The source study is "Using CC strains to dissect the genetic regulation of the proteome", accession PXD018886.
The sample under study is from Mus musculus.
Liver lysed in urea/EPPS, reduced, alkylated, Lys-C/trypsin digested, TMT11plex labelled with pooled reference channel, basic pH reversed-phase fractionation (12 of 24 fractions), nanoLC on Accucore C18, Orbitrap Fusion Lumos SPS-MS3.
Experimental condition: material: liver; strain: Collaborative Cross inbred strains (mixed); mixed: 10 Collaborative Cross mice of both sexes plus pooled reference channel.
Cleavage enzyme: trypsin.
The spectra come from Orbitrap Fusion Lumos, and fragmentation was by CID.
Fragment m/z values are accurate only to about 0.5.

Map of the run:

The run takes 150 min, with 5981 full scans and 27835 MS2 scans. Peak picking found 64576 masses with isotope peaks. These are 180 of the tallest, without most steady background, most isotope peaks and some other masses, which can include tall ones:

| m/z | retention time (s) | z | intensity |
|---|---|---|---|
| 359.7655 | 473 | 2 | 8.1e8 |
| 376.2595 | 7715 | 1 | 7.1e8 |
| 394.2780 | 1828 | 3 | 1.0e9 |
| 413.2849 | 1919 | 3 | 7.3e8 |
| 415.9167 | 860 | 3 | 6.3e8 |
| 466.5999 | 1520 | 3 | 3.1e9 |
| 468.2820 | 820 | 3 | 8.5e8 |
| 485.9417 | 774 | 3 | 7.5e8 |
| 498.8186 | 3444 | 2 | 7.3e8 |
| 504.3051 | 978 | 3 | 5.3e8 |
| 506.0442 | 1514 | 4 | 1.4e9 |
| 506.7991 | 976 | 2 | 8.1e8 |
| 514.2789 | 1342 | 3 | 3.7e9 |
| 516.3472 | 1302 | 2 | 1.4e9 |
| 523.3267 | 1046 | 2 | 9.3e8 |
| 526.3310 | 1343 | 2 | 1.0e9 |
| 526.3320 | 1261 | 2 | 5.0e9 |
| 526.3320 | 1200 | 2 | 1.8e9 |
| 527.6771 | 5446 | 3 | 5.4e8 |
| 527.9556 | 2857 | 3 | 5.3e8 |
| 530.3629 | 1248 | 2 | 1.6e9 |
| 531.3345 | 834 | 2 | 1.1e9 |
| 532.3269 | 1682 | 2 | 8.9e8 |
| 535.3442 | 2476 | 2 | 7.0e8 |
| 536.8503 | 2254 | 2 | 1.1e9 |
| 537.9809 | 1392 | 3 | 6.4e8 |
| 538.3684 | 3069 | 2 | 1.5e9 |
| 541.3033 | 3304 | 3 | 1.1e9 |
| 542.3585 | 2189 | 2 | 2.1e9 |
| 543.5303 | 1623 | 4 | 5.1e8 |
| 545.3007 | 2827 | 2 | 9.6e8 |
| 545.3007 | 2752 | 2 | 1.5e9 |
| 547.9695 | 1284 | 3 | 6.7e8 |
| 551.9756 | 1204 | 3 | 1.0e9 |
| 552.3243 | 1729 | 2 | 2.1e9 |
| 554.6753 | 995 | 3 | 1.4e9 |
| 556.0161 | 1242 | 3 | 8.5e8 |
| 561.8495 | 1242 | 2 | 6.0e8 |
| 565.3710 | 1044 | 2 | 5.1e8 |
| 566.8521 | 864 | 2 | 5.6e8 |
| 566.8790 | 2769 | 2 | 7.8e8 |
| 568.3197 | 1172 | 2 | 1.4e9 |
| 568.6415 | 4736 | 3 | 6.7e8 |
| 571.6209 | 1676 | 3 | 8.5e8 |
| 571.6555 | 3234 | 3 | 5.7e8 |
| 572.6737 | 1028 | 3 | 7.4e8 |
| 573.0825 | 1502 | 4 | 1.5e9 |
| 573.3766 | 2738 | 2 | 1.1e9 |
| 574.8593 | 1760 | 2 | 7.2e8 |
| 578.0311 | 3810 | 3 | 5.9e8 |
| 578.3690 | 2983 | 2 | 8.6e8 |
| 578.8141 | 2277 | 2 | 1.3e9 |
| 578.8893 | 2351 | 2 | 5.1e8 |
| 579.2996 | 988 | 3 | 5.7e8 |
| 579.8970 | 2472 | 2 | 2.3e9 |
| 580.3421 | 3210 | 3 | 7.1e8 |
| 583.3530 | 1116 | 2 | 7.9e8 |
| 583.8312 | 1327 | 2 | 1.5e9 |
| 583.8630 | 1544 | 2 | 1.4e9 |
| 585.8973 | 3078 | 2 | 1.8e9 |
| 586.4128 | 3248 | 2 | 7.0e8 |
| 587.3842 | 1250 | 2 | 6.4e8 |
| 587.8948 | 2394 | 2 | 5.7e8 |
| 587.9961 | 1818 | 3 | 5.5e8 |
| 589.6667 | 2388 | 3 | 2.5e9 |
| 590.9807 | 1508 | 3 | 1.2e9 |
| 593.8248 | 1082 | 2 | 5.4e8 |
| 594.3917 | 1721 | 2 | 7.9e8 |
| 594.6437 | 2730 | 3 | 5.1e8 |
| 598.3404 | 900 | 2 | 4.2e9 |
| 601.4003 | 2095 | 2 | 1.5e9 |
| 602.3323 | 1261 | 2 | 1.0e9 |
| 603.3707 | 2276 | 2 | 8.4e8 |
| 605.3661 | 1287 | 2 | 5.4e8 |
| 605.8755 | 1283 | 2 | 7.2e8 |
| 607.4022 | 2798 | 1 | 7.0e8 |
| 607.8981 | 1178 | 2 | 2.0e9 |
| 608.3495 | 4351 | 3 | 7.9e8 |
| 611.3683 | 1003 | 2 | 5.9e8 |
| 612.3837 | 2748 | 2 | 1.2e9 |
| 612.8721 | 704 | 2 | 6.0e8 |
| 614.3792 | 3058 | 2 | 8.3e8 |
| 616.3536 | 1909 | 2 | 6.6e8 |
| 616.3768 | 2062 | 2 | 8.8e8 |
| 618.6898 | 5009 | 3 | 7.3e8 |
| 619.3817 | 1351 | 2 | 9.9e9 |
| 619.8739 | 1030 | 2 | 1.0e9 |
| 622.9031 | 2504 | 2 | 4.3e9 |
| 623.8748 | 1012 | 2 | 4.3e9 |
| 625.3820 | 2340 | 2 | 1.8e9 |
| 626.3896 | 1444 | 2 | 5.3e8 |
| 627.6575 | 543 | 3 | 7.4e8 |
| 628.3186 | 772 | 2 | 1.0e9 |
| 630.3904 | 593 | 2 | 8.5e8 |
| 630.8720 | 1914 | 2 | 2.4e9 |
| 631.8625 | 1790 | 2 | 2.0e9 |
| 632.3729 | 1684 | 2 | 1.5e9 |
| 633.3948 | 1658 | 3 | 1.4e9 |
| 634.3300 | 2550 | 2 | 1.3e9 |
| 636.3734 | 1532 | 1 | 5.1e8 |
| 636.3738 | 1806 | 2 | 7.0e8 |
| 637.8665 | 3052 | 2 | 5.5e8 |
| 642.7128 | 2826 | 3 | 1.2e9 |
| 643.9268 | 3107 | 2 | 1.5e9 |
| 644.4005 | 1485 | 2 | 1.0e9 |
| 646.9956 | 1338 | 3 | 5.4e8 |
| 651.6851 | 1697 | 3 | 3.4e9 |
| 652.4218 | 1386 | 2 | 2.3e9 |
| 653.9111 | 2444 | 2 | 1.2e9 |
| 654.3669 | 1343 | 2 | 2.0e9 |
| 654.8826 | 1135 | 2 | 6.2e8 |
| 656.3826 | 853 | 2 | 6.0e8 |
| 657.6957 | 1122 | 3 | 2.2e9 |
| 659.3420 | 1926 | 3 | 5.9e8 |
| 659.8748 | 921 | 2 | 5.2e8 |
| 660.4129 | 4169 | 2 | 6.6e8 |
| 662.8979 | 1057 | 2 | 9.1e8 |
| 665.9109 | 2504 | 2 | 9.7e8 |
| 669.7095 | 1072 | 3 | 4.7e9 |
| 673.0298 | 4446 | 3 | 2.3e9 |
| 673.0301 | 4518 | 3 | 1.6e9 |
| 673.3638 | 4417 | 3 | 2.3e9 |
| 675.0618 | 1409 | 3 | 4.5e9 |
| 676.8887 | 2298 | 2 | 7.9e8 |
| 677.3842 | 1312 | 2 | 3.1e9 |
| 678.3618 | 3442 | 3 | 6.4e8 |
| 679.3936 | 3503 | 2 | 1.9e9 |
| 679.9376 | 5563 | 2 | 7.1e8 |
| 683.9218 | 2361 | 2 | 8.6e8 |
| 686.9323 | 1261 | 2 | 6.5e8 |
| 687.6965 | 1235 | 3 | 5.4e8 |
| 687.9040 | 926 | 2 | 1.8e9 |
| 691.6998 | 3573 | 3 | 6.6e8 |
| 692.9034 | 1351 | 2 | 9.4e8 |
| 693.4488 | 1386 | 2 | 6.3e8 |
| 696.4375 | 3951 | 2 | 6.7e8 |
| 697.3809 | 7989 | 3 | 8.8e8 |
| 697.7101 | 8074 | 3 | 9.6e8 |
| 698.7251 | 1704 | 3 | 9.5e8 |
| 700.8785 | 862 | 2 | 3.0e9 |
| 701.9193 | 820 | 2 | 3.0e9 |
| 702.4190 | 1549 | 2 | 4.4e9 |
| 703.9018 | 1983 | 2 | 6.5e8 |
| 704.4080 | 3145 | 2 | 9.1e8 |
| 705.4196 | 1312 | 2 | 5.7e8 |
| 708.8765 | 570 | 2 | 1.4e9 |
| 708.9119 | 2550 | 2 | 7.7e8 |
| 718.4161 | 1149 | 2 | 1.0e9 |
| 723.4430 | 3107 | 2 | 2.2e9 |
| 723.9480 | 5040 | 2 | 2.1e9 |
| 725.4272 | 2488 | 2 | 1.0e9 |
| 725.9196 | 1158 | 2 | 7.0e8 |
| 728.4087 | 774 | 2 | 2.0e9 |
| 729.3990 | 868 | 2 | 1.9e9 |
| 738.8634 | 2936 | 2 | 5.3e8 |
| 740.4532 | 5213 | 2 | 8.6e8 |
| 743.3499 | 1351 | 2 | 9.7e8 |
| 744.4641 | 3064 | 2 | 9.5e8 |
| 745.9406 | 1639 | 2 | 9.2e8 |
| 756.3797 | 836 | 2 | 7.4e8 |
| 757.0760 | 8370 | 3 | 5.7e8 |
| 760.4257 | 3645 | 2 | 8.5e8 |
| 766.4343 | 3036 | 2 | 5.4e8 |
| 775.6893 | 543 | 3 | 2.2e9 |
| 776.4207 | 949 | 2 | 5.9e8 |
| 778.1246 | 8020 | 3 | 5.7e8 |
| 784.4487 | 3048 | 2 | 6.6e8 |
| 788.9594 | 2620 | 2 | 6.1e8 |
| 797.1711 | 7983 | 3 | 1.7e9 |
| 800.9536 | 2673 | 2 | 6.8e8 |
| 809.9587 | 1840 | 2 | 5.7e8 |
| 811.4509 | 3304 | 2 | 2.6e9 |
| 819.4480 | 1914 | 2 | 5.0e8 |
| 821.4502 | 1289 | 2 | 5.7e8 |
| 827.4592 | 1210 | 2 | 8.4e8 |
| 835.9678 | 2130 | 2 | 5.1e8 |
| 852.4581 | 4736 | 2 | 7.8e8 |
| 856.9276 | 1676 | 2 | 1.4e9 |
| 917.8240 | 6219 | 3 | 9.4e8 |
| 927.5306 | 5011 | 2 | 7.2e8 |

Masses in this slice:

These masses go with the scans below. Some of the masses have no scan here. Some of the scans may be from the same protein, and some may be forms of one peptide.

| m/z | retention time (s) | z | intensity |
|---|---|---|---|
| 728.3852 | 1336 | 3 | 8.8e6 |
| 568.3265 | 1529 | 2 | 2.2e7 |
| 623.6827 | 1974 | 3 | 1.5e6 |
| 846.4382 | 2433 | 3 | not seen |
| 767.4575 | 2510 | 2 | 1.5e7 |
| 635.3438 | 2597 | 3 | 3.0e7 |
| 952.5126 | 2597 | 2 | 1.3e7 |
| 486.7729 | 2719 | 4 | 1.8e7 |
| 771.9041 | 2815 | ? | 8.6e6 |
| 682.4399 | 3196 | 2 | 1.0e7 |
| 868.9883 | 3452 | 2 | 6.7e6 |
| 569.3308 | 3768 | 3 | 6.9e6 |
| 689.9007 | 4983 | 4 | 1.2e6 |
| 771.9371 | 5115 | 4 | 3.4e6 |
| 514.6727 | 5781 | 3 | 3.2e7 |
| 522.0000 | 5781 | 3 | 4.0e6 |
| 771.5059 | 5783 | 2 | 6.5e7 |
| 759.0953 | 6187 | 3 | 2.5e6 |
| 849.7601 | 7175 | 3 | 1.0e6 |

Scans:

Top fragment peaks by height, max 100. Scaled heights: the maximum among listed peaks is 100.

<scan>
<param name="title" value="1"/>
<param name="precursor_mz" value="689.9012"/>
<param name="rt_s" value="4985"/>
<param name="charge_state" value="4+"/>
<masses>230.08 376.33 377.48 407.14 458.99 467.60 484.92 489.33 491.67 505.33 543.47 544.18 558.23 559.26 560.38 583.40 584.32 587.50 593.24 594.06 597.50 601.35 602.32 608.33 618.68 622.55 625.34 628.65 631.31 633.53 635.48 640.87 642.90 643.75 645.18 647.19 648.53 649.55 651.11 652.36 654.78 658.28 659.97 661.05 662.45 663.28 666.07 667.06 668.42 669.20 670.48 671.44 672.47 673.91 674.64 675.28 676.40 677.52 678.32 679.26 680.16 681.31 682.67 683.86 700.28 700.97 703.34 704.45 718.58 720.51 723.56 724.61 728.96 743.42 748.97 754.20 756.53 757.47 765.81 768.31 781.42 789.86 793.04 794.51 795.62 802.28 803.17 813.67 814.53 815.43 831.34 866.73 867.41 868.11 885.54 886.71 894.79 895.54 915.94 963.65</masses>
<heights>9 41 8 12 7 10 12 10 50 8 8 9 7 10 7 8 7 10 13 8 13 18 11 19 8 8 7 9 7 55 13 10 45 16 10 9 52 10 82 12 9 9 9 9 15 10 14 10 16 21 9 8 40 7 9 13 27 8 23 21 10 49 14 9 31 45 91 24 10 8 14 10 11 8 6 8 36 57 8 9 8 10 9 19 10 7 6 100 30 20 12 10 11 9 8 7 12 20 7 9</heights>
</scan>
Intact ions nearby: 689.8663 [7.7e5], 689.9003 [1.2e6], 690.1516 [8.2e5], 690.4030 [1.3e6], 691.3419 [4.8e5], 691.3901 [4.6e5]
Ions assigned:
y1	376.33
y1 iso1	377.48
b4++	458.99
b1	587.50
b13+++	642.90
b8++	651.11
b9++	700.28
y4	703.34
y4 iso1	704.45
y10++	728.96
b10++	757.47
b11++	813.67
y5	831.34
b13++	963.65
First choice: [TMT6plex]-K[TMT6plex]VTEGLVDVILYHQPDDK[TMT6plex] (prob. 99%)

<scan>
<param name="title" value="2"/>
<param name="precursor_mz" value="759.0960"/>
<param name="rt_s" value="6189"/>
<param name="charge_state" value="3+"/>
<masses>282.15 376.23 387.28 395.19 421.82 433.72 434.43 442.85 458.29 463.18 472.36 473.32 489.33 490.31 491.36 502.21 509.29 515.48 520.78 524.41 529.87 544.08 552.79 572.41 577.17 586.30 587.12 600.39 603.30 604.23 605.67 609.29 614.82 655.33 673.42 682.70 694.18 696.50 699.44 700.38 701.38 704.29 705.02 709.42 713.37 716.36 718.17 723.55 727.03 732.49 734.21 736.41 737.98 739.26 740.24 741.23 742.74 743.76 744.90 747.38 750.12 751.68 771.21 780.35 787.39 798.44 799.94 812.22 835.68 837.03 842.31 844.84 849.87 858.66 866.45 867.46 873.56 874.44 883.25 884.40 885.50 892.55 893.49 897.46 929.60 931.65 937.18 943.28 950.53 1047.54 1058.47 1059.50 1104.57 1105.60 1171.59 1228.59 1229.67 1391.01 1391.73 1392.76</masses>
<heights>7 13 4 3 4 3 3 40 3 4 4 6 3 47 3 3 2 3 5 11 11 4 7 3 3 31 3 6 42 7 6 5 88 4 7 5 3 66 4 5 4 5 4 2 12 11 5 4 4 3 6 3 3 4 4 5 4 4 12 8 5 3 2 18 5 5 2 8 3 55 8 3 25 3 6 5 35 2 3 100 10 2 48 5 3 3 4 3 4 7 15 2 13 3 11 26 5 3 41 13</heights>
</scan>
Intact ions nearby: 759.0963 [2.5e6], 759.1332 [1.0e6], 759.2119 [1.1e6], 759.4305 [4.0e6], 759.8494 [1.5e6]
Ions assigned:
y1	376.23
y6++	442.85
y2	490.31
y2 iso1	491.36
y7++	524.41
b7++	529.87
y8++	552.79
b8++	586.30
b3	600.39
y3	603.30
y3 iso1	604.23
y9++	609.29
b9++	614.82
b10++	696.50
y4-NH3	699.44
b4	713.37
y4	716.36
b11++	744.90
b12++	780.35
y5	787.39
b13++	837.03
y6 or b14-H2O++	884.40
b14++	893.49
y14++	931.65
y7	1047.54
b7	1058.47
b7 iso1	1059.50
y8	1104.57
y8 iso1	1105.60
b8	1171.59
b9	1228.59
b9 iso1	1229.67
b10	1391.73
b10 iso1	1392.76
First choice: [TMT6plex]-SPWIETDIGYPALINK[TMT6plex] (prob. 99%)

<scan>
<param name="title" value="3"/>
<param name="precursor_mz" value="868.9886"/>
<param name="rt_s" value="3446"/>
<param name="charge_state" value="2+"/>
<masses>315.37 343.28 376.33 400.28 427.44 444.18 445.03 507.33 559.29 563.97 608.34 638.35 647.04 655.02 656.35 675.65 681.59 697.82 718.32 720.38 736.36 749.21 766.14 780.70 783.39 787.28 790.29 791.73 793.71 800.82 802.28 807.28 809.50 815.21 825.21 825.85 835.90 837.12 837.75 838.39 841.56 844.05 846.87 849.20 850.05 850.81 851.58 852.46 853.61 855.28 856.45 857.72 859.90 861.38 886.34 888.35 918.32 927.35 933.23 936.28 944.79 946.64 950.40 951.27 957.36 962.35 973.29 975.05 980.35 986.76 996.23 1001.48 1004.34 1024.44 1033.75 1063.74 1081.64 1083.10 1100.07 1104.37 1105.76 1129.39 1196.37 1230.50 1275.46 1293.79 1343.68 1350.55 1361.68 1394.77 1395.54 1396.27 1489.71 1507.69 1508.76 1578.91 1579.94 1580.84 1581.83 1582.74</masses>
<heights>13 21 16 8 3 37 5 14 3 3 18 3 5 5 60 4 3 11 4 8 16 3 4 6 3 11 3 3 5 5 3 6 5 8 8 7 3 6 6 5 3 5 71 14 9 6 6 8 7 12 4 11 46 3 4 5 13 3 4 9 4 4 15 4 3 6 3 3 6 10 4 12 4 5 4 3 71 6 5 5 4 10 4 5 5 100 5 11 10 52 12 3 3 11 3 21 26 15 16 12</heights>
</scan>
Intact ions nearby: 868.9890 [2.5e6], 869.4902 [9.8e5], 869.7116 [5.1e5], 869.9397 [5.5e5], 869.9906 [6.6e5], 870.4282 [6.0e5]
Ions assigned:
a1	315.37
b1	343.28
y1	376.33
b2	444.18
b2 iso1	445.03
y2	507.33
y3	608.34
b4-H2O	638.35
b4	656.35
y10++	697.82
y4-H2O	718.32
y4	736.36
b5	787.28
p-H2O++	859.90
b6	888.35
y6	950.40
y6 iso1	951.27
b7	1001.48
y7	1081.64
b8	1129.39
b9	1230.50
y9	1293.79
b10-H2O	1343.68
b10	1361.68
y10	1394.77
First choice: [TMT6plex]-ITPDMTLQTMK[TMT6plex] (prob. 99%)

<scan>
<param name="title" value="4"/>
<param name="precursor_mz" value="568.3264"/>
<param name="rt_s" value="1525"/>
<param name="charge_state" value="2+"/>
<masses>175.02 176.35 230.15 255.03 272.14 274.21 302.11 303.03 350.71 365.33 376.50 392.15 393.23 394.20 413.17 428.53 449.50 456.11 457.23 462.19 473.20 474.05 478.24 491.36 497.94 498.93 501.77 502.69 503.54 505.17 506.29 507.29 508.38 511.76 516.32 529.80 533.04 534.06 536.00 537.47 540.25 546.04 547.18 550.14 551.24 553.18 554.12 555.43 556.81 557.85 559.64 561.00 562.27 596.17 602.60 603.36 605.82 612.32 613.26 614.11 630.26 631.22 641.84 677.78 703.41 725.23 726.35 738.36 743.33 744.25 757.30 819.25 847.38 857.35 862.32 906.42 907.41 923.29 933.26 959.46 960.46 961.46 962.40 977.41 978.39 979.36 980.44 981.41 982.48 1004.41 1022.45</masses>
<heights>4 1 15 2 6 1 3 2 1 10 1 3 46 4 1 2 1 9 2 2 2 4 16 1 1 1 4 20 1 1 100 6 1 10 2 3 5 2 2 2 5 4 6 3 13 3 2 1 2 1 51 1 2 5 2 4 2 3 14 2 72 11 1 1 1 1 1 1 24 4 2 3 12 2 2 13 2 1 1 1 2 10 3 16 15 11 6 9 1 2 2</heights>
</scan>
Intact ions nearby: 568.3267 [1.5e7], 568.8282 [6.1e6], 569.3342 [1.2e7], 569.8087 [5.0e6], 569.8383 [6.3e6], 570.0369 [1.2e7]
Ions assigned:
y1	175.02
y2-NH3	272.14
b1	393.23
b1 iso1	394.20
a2	478.24
b2	506.29
b2 iso1	507.29
p-H2O++	559.64
b3	603.36
y5-H2O	612.32
y5-NH3	613.26
y5-NH3 iso1	614.11
y5	630.26
y5 iso1	631.22
y6	743.33
y6 iso1	744.25
b5	847.38
b6	961.46
b6 iso1	962.40
First choice: [TMT6plex]-YIPPFNR (prob. 95%)

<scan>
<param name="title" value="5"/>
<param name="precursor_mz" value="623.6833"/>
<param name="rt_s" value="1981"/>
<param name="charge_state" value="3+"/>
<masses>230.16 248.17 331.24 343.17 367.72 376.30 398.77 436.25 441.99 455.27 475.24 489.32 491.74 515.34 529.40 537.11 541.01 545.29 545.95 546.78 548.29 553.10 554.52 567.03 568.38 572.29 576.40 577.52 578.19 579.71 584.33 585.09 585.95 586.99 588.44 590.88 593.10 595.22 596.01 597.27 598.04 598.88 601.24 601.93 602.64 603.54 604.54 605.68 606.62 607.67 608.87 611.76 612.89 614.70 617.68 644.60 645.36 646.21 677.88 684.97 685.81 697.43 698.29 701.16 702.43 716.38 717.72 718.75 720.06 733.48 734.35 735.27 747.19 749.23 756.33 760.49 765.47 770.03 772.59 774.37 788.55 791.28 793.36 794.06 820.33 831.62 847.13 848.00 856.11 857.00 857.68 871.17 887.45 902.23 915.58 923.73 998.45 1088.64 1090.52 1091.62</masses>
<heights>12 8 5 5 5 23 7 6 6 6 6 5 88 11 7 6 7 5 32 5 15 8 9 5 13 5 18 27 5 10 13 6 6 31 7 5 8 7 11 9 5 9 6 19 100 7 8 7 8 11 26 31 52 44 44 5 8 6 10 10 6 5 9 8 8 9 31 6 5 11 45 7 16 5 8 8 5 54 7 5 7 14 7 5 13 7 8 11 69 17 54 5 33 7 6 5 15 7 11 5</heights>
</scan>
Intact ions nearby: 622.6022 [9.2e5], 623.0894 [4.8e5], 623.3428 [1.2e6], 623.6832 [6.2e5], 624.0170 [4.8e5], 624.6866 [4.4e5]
Ions assigned:
b1	331.24
y1	376.30
y2	475.24
y7++	491.74
b3	515.34
b10++	612.89
p-H2O+++	617.68
y4	645.36
y11++	677.88
b12++	698.29
y12++	734.35
y13++	770.03
b6	772.59
b7	887.45
First choice: [TMT6plex]-TALVSADGEEVAVK[TMT6plex] + a sodium ion in place of a proton (+21.982 Da) (site open) (prob. 90%)

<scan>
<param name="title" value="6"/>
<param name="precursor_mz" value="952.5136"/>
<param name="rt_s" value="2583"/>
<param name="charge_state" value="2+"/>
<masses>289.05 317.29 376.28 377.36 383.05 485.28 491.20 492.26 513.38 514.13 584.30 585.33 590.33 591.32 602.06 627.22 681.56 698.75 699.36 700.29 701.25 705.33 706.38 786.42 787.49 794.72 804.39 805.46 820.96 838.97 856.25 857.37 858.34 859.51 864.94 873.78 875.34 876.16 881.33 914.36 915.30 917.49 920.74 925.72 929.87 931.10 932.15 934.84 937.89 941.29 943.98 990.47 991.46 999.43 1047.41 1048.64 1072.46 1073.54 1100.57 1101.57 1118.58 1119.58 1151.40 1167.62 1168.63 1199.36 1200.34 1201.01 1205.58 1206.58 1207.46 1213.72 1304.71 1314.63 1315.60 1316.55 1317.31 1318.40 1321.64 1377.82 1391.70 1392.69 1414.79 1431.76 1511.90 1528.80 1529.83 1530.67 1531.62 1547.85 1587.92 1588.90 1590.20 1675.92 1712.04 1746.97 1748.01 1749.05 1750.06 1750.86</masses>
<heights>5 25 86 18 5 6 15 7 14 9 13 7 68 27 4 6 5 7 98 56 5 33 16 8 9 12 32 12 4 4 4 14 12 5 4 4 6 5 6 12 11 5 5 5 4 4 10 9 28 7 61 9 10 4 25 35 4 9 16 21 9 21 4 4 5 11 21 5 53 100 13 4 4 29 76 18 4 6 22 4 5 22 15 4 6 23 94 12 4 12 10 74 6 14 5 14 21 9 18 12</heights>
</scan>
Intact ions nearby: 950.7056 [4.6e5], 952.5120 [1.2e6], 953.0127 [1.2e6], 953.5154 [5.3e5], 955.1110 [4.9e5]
Ions assigned:
a1	289.05
b1	317.29
y1	376.28
y1 iso1	377.36
a3	485.28
y2	491.20
b3	513.38
b4	584.30
y3	590.33
y3 iso1	591.32
b5	699.36
b5 iso1	700.29
y4	705.33
y4 iso1	706.38
b6	786.42
y5-NH3	787.49
y13++	794.72
y5	804.39
y5 iso1	805.46
b7	857.37
b8	914.36
y6	990.47
y7	1047.41
a9	1072.46
b9	1100.57
y8-NH3	1101.57
y8	1118.58
y9	1205.58
b11	1314.63
y11	1391.70
b13	1528.80
y13	1587.92
First choice: [TMT6plex]-SPVADSAGWVDVDK[TMT6plex] (prob. 99%)

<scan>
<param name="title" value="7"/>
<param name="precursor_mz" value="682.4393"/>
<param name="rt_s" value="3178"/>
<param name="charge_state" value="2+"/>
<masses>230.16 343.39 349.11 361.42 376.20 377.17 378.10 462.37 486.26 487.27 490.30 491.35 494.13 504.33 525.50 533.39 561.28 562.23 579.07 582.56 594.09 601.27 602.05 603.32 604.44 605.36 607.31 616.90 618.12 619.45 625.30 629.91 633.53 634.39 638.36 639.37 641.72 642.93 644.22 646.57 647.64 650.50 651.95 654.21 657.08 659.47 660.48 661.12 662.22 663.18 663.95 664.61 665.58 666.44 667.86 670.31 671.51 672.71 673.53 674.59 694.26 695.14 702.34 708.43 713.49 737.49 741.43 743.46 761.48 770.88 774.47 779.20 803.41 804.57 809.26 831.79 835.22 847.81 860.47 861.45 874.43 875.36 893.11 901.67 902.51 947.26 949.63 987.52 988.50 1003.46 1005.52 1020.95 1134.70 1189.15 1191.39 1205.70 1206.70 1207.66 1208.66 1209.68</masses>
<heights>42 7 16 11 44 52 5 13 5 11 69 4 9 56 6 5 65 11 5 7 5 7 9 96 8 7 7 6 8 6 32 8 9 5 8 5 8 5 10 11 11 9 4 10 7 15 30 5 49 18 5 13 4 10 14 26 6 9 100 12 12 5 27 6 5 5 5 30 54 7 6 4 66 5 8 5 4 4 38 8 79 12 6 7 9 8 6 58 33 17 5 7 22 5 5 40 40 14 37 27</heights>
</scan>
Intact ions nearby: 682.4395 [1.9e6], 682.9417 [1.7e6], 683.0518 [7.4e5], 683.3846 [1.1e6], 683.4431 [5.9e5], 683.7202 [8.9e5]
Ions assigned:
a1	349.11
y1	376.20
b1	377.17
b1 iso1	378.10
a2	462.37
y2-H2O	486.26
y2-NH3	487.27
b2	490.30
b2 iso1	491.35
y2	504.33
a3	533.39
b3	561.28
b3 iso1	562.23
y3	603.32
y3 iso1	604.44
b4	662.22
b4 iso1	663.18
p-H2O++	673.53
y4	702.34
b5	761.48
y5	803.41
y5 iso1	804.57
b6	860.47
b6 iso1	861.45
y6	874.43
y6 iso1	875.36
y7	987.52
First choice: [TMT6plex]-FLATVVQK[TMT6plex] (prob. 99%)

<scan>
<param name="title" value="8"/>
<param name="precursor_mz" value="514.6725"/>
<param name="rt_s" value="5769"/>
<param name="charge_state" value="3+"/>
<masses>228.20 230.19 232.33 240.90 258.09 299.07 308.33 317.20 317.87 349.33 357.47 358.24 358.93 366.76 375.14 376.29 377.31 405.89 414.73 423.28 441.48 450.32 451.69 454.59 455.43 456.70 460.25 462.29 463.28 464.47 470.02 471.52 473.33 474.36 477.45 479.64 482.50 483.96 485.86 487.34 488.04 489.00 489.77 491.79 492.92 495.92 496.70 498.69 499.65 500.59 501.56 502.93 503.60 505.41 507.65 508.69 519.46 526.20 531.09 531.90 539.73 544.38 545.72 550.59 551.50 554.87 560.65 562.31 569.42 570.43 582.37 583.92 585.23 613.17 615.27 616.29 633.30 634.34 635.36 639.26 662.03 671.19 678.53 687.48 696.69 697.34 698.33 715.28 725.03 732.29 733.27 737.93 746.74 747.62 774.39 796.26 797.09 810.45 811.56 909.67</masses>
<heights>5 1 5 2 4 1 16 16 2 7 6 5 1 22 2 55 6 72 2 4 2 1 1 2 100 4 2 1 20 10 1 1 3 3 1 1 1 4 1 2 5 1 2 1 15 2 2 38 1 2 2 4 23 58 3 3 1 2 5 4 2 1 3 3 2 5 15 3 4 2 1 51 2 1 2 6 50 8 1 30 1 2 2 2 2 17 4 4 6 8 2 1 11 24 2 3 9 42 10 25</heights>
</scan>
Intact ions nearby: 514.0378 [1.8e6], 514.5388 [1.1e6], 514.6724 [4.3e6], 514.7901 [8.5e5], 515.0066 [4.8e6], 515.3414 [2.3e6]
Ions assigned:
y3++	317.20
y4++	366.76
y1	376.29
y1 iso1	377.31
b5++	405.89
y5++	423.28
b6++	455.43
y2	505.41
b8++	583.92
y3-H2O	615.27
y3-NH3	616.29
y3	633.30
y3 iso1	634.34
b4	697.34
b4 iso1	698.33
y4	732.29
y4 iso1	733.27
b5	810.45
b5 iso1	811.56
b6	909.67
First choice: [TMT6plex]-IIQLLVQEK[TMT6plex] (prob. 99%)

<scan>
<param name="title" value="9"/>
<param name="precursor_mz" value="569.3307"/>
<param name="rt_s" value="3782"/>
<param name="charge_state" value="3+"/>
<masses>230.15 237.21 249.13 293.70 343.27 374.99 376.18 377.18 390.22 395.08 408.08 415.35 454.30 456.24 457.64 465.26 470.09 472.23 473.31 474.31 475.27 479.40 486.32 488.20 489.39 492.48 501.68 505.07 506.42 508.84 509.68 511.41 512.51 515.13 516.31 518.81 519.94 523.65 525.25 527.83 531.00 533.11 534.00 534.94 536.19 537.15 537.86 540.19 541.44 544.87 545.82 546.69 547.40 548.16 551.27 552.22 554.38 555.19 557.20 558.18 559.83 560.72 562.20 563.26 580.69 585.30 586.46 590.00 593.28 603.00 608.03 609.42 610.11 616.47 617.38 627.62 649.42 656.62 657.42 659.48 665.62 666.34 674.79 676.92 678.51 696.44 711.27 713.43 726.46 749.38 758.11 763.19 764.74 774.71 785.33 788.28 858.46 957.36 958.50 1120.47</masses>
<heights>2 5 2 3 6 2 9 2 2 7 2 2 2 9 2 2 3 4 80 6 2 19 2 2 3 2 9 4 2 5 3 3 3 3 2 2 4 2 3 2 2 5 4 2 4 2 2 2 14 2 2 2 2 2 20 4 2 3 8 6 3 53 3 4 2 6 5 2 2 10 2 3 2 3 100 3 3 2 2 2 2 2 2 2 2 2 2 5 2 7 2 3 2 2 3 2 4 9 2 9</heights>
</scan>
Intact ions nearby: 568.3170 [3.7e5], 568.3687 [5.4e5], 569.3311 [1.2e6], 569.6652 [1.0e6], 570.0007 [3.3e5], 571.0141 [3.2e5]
Ions assigned: none
First choice: not identified

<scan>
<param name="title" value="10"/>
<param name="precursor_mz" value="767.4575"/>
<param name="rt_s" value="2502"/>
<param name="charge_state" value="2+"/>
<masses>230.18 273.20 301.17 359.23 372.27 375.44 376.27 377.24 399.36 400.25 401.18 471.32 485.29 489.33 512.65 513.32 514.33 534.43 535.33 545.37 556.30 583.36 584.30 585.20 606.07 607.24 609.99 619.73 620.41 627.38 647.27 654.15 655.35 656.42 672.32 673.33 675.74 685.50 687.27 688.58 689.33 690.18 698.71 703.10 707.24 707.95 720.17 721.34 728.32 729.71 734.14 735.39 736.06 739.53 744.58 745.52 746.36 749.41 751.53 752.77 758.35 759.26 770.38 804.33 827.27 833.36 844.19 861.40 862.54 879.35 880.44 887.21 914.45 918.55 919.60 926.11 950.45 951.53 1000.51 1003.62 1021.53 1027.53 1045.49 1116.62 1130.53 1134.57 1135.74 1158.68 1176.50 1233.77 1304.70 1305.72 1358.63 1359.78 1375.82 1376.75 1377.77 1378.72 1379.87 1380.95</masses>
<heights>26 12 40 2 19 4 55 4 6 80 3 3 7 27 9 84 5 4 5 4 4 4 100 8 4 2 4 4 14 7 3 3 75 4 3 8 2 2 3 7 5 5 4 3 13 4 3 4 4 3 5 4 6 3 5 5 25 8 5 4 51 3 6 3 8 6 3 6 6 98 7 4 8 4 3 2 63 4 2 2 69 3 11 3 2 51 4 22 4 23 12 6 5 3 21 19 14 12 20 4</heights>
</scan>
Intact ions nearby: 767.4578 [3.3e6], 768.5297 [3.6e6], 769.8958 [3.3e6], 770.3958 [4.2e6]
Ions assigned:
a1	273.20
b1	301.17
y1-NH3	359.23
a2	372.27
y1	376.27
y1 iso1	377.24
b2	400.25
b2 iso1	401.18
y2-H2O	471.32
a3	485.29
y2	489.33
b3	513.32
b3 iso1	514.33
a4	556.30
b4	584.30
b4 iso1	585.20
y3	620.41
a5	627.38
b5	655.35
b5 iso1	656.42
y4	707.24
y5-H2O	746.36
p-H2O++	758.35
b6	770.38
y6-H2O	861.40
y6	879.35
y6 iso1	880.44
b8	914.45
y7	950.45
y7 iso1	951.53
y8	1021.53
b9-H2O	1027.53
b9	1045.49
y9-H2O	1116.62
y9	1134.57
y9 iso1	1135.74
b10	1158.68
y10	1233.77
First choice: [TMT6plex]-AVLAAN[Deamidated]GSMLK[TMT6plex] (prob. 99%)

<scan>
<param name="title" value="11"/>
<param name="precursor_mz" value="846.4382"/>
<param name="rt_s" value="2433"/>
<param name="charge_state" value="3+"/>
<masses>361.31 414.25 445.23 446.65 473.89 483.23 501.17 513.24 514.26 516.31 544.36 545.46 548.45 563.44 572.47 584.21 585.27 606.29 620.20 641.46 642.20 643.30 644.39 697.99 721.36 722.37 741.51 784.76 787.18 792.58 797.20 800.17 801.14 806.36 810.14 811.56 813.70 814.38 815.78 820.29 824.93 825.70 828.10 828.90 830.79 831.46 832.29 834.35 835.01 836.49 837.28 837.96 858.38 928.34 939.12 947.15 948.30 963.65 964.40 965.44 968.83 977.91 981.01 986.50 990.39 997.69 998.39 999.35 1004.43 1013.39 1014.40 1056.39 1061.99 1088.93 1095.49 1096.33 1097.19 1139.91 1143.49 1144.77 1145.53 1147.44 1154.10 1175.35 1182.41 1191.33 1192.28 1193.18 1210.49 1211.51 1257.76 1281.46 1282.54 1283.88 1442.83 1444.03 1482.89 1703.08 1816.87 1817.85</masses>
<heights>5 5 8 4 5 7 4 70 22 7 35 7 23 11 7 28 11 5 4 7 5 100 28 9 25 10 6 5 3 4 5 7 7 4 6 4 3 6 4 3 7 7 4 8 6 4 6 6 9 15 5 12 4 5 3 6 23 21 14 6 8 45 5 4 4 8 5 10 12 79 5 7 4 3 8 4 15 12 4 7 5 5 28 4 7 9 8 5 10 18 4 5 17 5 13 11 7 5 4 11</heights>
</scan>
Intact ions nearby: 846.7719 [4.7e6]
Ions assigned:
b3	445.23
y5	513.24
y5 iso1	514.26
b4	544.36
b4 iso1	545.46
y10++	548.45
y6	584.21
y6 iso1	585.27
y12++	641.46
b5	643.30
b5 iso1	644.39
y13++	697.99
y7	721.36
y7 iso1	722.37
y14++	741.51
y8	836.49
b8	928.34
y18++	948.30
b17-H2O++ or b17-NH3++	968.83
b17++	977.91
y19++	997.69
b18-NH3++ or b18-H2O++	1004.43
b18++	1013.39
b9	1056.39
y10	1095.49
y10 iso1	1096.33
b20++	1097.19
b10	1143.49
y11	1210.49
y12	1281.46
b13	1442.83
b13 iso1	1444.03
b16	1816.87
First choice: [TMT6plex]-SAGVVPTSQSLADMQDHAPAIGR (prob. 99%)

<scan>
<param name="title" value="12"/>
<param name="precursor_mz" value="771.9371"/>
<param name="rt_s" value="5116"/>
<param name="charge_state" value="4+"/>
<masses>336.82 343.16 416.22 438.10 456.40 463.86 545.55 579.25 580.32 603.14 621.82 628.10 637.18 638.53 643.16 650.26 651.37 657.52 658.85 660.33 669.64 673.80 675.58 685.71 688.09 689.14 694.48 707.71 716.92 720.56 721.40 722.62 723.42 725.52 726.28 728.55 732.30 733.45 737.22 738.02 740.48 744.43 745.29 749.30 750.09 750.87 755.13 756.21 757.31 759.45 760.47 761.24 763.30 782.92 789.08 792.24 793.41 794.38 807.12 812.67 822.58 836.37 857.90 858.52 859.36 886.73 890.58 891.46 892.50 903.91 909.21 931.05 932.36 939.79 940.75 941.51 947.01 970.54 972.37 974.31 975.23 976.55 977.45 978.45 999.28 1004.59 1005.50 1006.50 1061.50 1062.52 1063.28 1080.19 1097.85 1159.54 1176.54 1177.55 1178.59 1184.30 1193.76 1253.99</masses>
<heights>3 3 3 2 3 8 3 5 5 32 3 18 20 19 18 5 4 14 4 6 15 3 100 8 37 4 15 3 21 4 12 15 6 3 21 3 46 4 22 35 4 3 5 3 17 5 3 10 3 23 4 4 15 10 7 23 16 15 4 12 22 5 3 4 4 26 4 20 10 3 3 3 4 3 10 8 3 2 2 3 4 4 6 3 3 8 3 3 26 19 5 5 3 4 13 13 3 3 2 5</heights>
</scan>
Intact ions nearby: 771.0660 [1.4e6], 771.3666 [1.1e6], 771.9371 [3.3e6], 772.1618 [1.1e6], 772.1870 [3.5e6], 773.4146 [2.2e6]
Ions assigned:
b1	343.16
y3	416.22
y4	579.25
b6++	603.14
b14+++	637.18
b7++	638.53
y5	650.26
y12++	657.52
b15+++	675.58
b8++	688.09
b16+++	694.48
y6 or y14++	721.40
b17+++	732.30
b9++	737.22
y15++	750.09
y7	792.24
b20+++	812.67
b11++	822.58
b13++	886.73
y8	891.46
y8 iso1	892.50
y19++	940.75
y9	1004.59
y9 iso1	1005.50
y10	1061.50
y10 iso1	1062.52
y11	1176.54
First choice: [TMT6plex]-LK[TMT6plex]PEYDAVVIGAGHN[Deamidated]GLVAAAYLQR (prob. 85%); none of these (prob. 15%)

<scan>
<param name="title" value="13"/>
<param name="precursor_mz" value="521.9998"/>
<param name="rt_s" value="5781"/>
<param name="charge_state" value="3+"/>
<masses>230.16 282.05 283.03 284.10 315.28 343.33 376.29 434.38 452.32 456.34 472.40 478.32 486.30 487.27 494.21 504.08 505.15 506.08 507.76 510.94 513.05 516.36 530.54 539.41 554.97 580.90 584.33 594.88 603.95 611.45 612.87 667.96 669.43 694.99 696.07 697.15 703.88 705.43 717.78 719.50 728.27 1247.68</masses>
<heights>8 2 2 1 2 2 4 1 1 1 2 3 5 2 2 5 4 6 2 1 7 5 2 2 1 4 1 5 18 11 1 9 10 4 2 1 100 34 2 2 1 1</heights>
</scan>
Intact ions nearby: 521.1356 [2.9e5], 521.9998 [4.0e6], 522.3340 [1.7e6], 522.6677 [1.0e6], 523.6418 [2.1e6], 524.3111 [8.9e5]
Ions assigned:
b1	343.33
y1	376.29
p-H2O+++	516.36
b8++	594.88
y8++	611.45
a4	669.43
First choice: [TMT6plex]-IIQLLVQEK[TMT6plex] and a sodium ion in place of a proton (+21.982 Da), position not fixed by the fragments (prob. 30%); [TMT6plex]-IIQLLVEQK[TMT6plex] with a sodium ion in place of a proton (+21.982 Da) (unlocalised) (prob. 10%); none of these (prob. 60%)
Two adjacent residues could be the other way round.

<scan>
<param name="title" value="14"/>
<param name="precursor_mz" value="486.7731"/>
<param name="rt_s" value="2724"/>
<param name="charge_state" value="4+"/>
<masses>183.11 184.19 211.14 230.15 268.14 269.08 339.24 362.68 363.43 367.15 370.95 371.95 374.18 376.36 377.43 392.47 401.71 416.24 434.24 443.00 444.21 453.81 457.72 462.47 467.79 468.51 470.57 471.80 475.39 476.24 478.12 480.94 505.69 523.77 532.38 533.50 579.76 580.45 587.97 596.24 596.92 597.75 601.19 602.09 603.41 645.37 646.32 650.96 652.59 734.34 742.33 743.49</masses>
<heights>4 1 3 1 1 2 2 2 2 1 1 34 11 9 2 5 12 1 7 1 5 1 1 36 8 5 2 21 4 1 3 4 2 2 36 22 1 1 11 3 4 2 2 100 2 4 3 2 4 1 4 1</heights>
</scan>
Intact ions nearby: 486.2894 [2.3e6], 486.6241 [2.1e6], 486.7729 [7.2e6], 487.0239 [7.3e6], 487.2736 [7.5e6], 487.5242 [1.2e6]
Ions assigned: none
First choice: not identified

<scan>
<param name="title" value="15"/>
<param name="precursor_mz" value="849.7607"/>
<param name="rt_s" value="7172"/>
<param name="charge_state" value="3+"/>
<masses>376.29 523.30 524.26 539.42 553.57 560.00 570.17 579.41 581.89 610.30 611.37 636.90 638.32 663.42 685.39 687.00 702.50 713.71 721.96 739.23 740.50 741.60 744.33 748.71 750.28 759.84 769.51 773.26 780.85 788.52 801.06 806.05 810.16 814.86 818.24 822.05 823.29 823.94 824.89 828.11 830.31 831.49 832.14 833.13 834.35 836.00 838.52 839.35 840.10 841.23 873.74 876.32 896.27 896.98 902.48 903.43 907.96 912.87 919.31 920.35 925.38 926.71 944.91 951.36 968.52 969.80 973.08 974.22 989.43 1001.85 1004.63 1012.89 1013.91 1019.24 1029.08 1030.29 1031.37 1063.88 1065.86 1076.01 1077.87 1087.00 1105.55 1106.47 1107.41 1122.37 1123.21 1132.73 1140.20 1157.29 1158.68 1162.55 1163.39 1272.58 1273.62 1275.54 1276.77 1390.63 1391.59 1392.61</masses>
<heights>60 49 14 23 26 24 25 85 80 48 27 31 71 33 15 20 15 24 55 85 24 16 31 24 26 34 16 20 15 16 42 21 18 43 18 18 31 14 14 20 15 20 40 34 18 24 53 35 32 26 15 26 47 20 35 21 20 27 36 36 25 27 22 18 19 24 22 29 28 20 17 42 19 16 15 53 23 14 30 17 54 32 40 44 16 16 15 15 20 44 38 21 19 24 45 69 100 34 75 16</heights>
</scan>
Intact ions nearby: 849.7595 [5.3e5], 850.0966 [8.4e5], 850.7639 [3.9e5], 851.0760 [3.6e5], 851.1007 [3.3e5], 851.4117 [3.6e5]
Ions assigned:
y1	376.29
y2	523.30
y2 iso1	524.26
y8++	579.41
y3	610.30
y9++	636.90
b8++	638.32
b9-H2O++	687.00
y11++	721.96
y4	739.23
b10++	744.33
y12++	814.86
b12++	823.29
y5	902.48
y5 iso1	903.43
b5	919.31
y14++	951.36
y6	989.43
b15++	1012.89
b16++	1087.00
b6	1105.55
b7	1162.55
b7 iso1	1163.39
y9	1272.58
b8	1275.54
b9	1390.63
First choice: [TMT6plex]-WTEC[Carbamidomethyl]LWGIDPASYESFK[TMT6plex] (prob. 99%)

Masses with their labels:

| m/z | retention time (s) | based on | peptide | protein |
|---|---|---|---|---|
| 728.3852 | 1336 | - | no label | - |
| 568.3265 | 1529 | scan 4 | [TMT6plex]-YIPPFNR | Hsd3b3 (or a close relative) |
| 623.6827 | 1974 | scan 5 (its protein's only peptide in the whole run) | [TMT6plex]-TALVSADGEEVAVK[TMT6plex] with a sodium ion in place of a proton (+21.982 Da); the site is not settled | Lmnb2 (rests on one peptide) |
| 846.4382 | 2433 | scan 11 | [TMT6plex]-SAGVVPTSQSLADMQDHAPAIGR | Ecpas |
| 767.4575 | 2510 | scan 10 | [TMT6plex]-AVLAAN[Deamidated]GSMLK[TMT6plex] | Hsd3b3 (or a close relative) |
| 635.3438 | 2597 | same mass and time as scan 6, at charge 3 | [TMT6plex]-SPVADSAGWVDVDK[TMT6plex] | Sqor |
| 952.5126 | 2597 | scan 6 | [TMT6plex]-SPVADSAGWVDVDK[TMT6plex] | Sqor |
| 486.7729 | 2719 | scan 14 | no label | - |
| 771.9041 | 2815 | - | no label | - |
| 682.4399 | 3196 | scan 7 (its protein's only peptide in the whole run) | [TMT6plex]-FLATVVQK[TMT6plex] | FRRS1 (rests on one peptide) |
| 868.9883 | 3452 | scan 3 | [TMT6plex]-ITPDMTLQTMK[TMT6plex] | Ranbp2 |
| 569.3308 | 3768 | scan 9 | no label | - |
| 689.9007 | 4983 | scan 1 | [TMT6plex]-K[TMT6plex]VTEGLVDVILYHQPDDK[TMT6plex] | Hnrnpr |
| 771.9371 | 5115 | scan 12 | [TMT6plex]-LK[TMT6plex]PEYDAVVIGAGHN[Deamidated]GLVAAAYLQR | Pyroxd2 |
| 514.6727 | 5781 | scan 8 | [TMT6plex]-IIQLLVQEK[TMT6plex] | Hsd3b3 |
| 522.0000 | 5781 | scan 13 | [TMT6plex]-IIQLLVQEK[TMT6plex] with a sodium ion in place of a proton (+21.982 Da); the site is not settled (only a guess) | Hsd3b3, if the peptide is right |
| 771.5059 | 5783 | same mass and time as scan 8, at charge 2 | [TMT6plex]-IIQLLVQEK[TMT6plex] | Hsd3b3 |
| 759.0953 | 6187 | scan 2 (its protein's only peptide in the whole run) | [TMT6plex]-SPWIETDIGYPALINK[TMT6plex] | Sult2a5 (rests on one peptide) |
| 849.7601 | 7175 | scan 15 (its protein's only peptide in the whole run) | [TMT6plex]-WTEC[Carbamidomethyl]LWGIDPASYESFK[TMT6plex] | Osbpl2 (rests on one peptide) |

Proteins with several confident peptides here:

- Scans 4, 8 and 10: 3 peptides of 3 beta-hydroxysteroid dehydrogenase/Delta 5-->4-isomerase type 3 (Hsd3b3, P26150). These scans cover residues 19-27, 165-175 and 311-317 of its 373 residues. 2 of the peptides could also come from a close relative. Scan 13 may belong here too.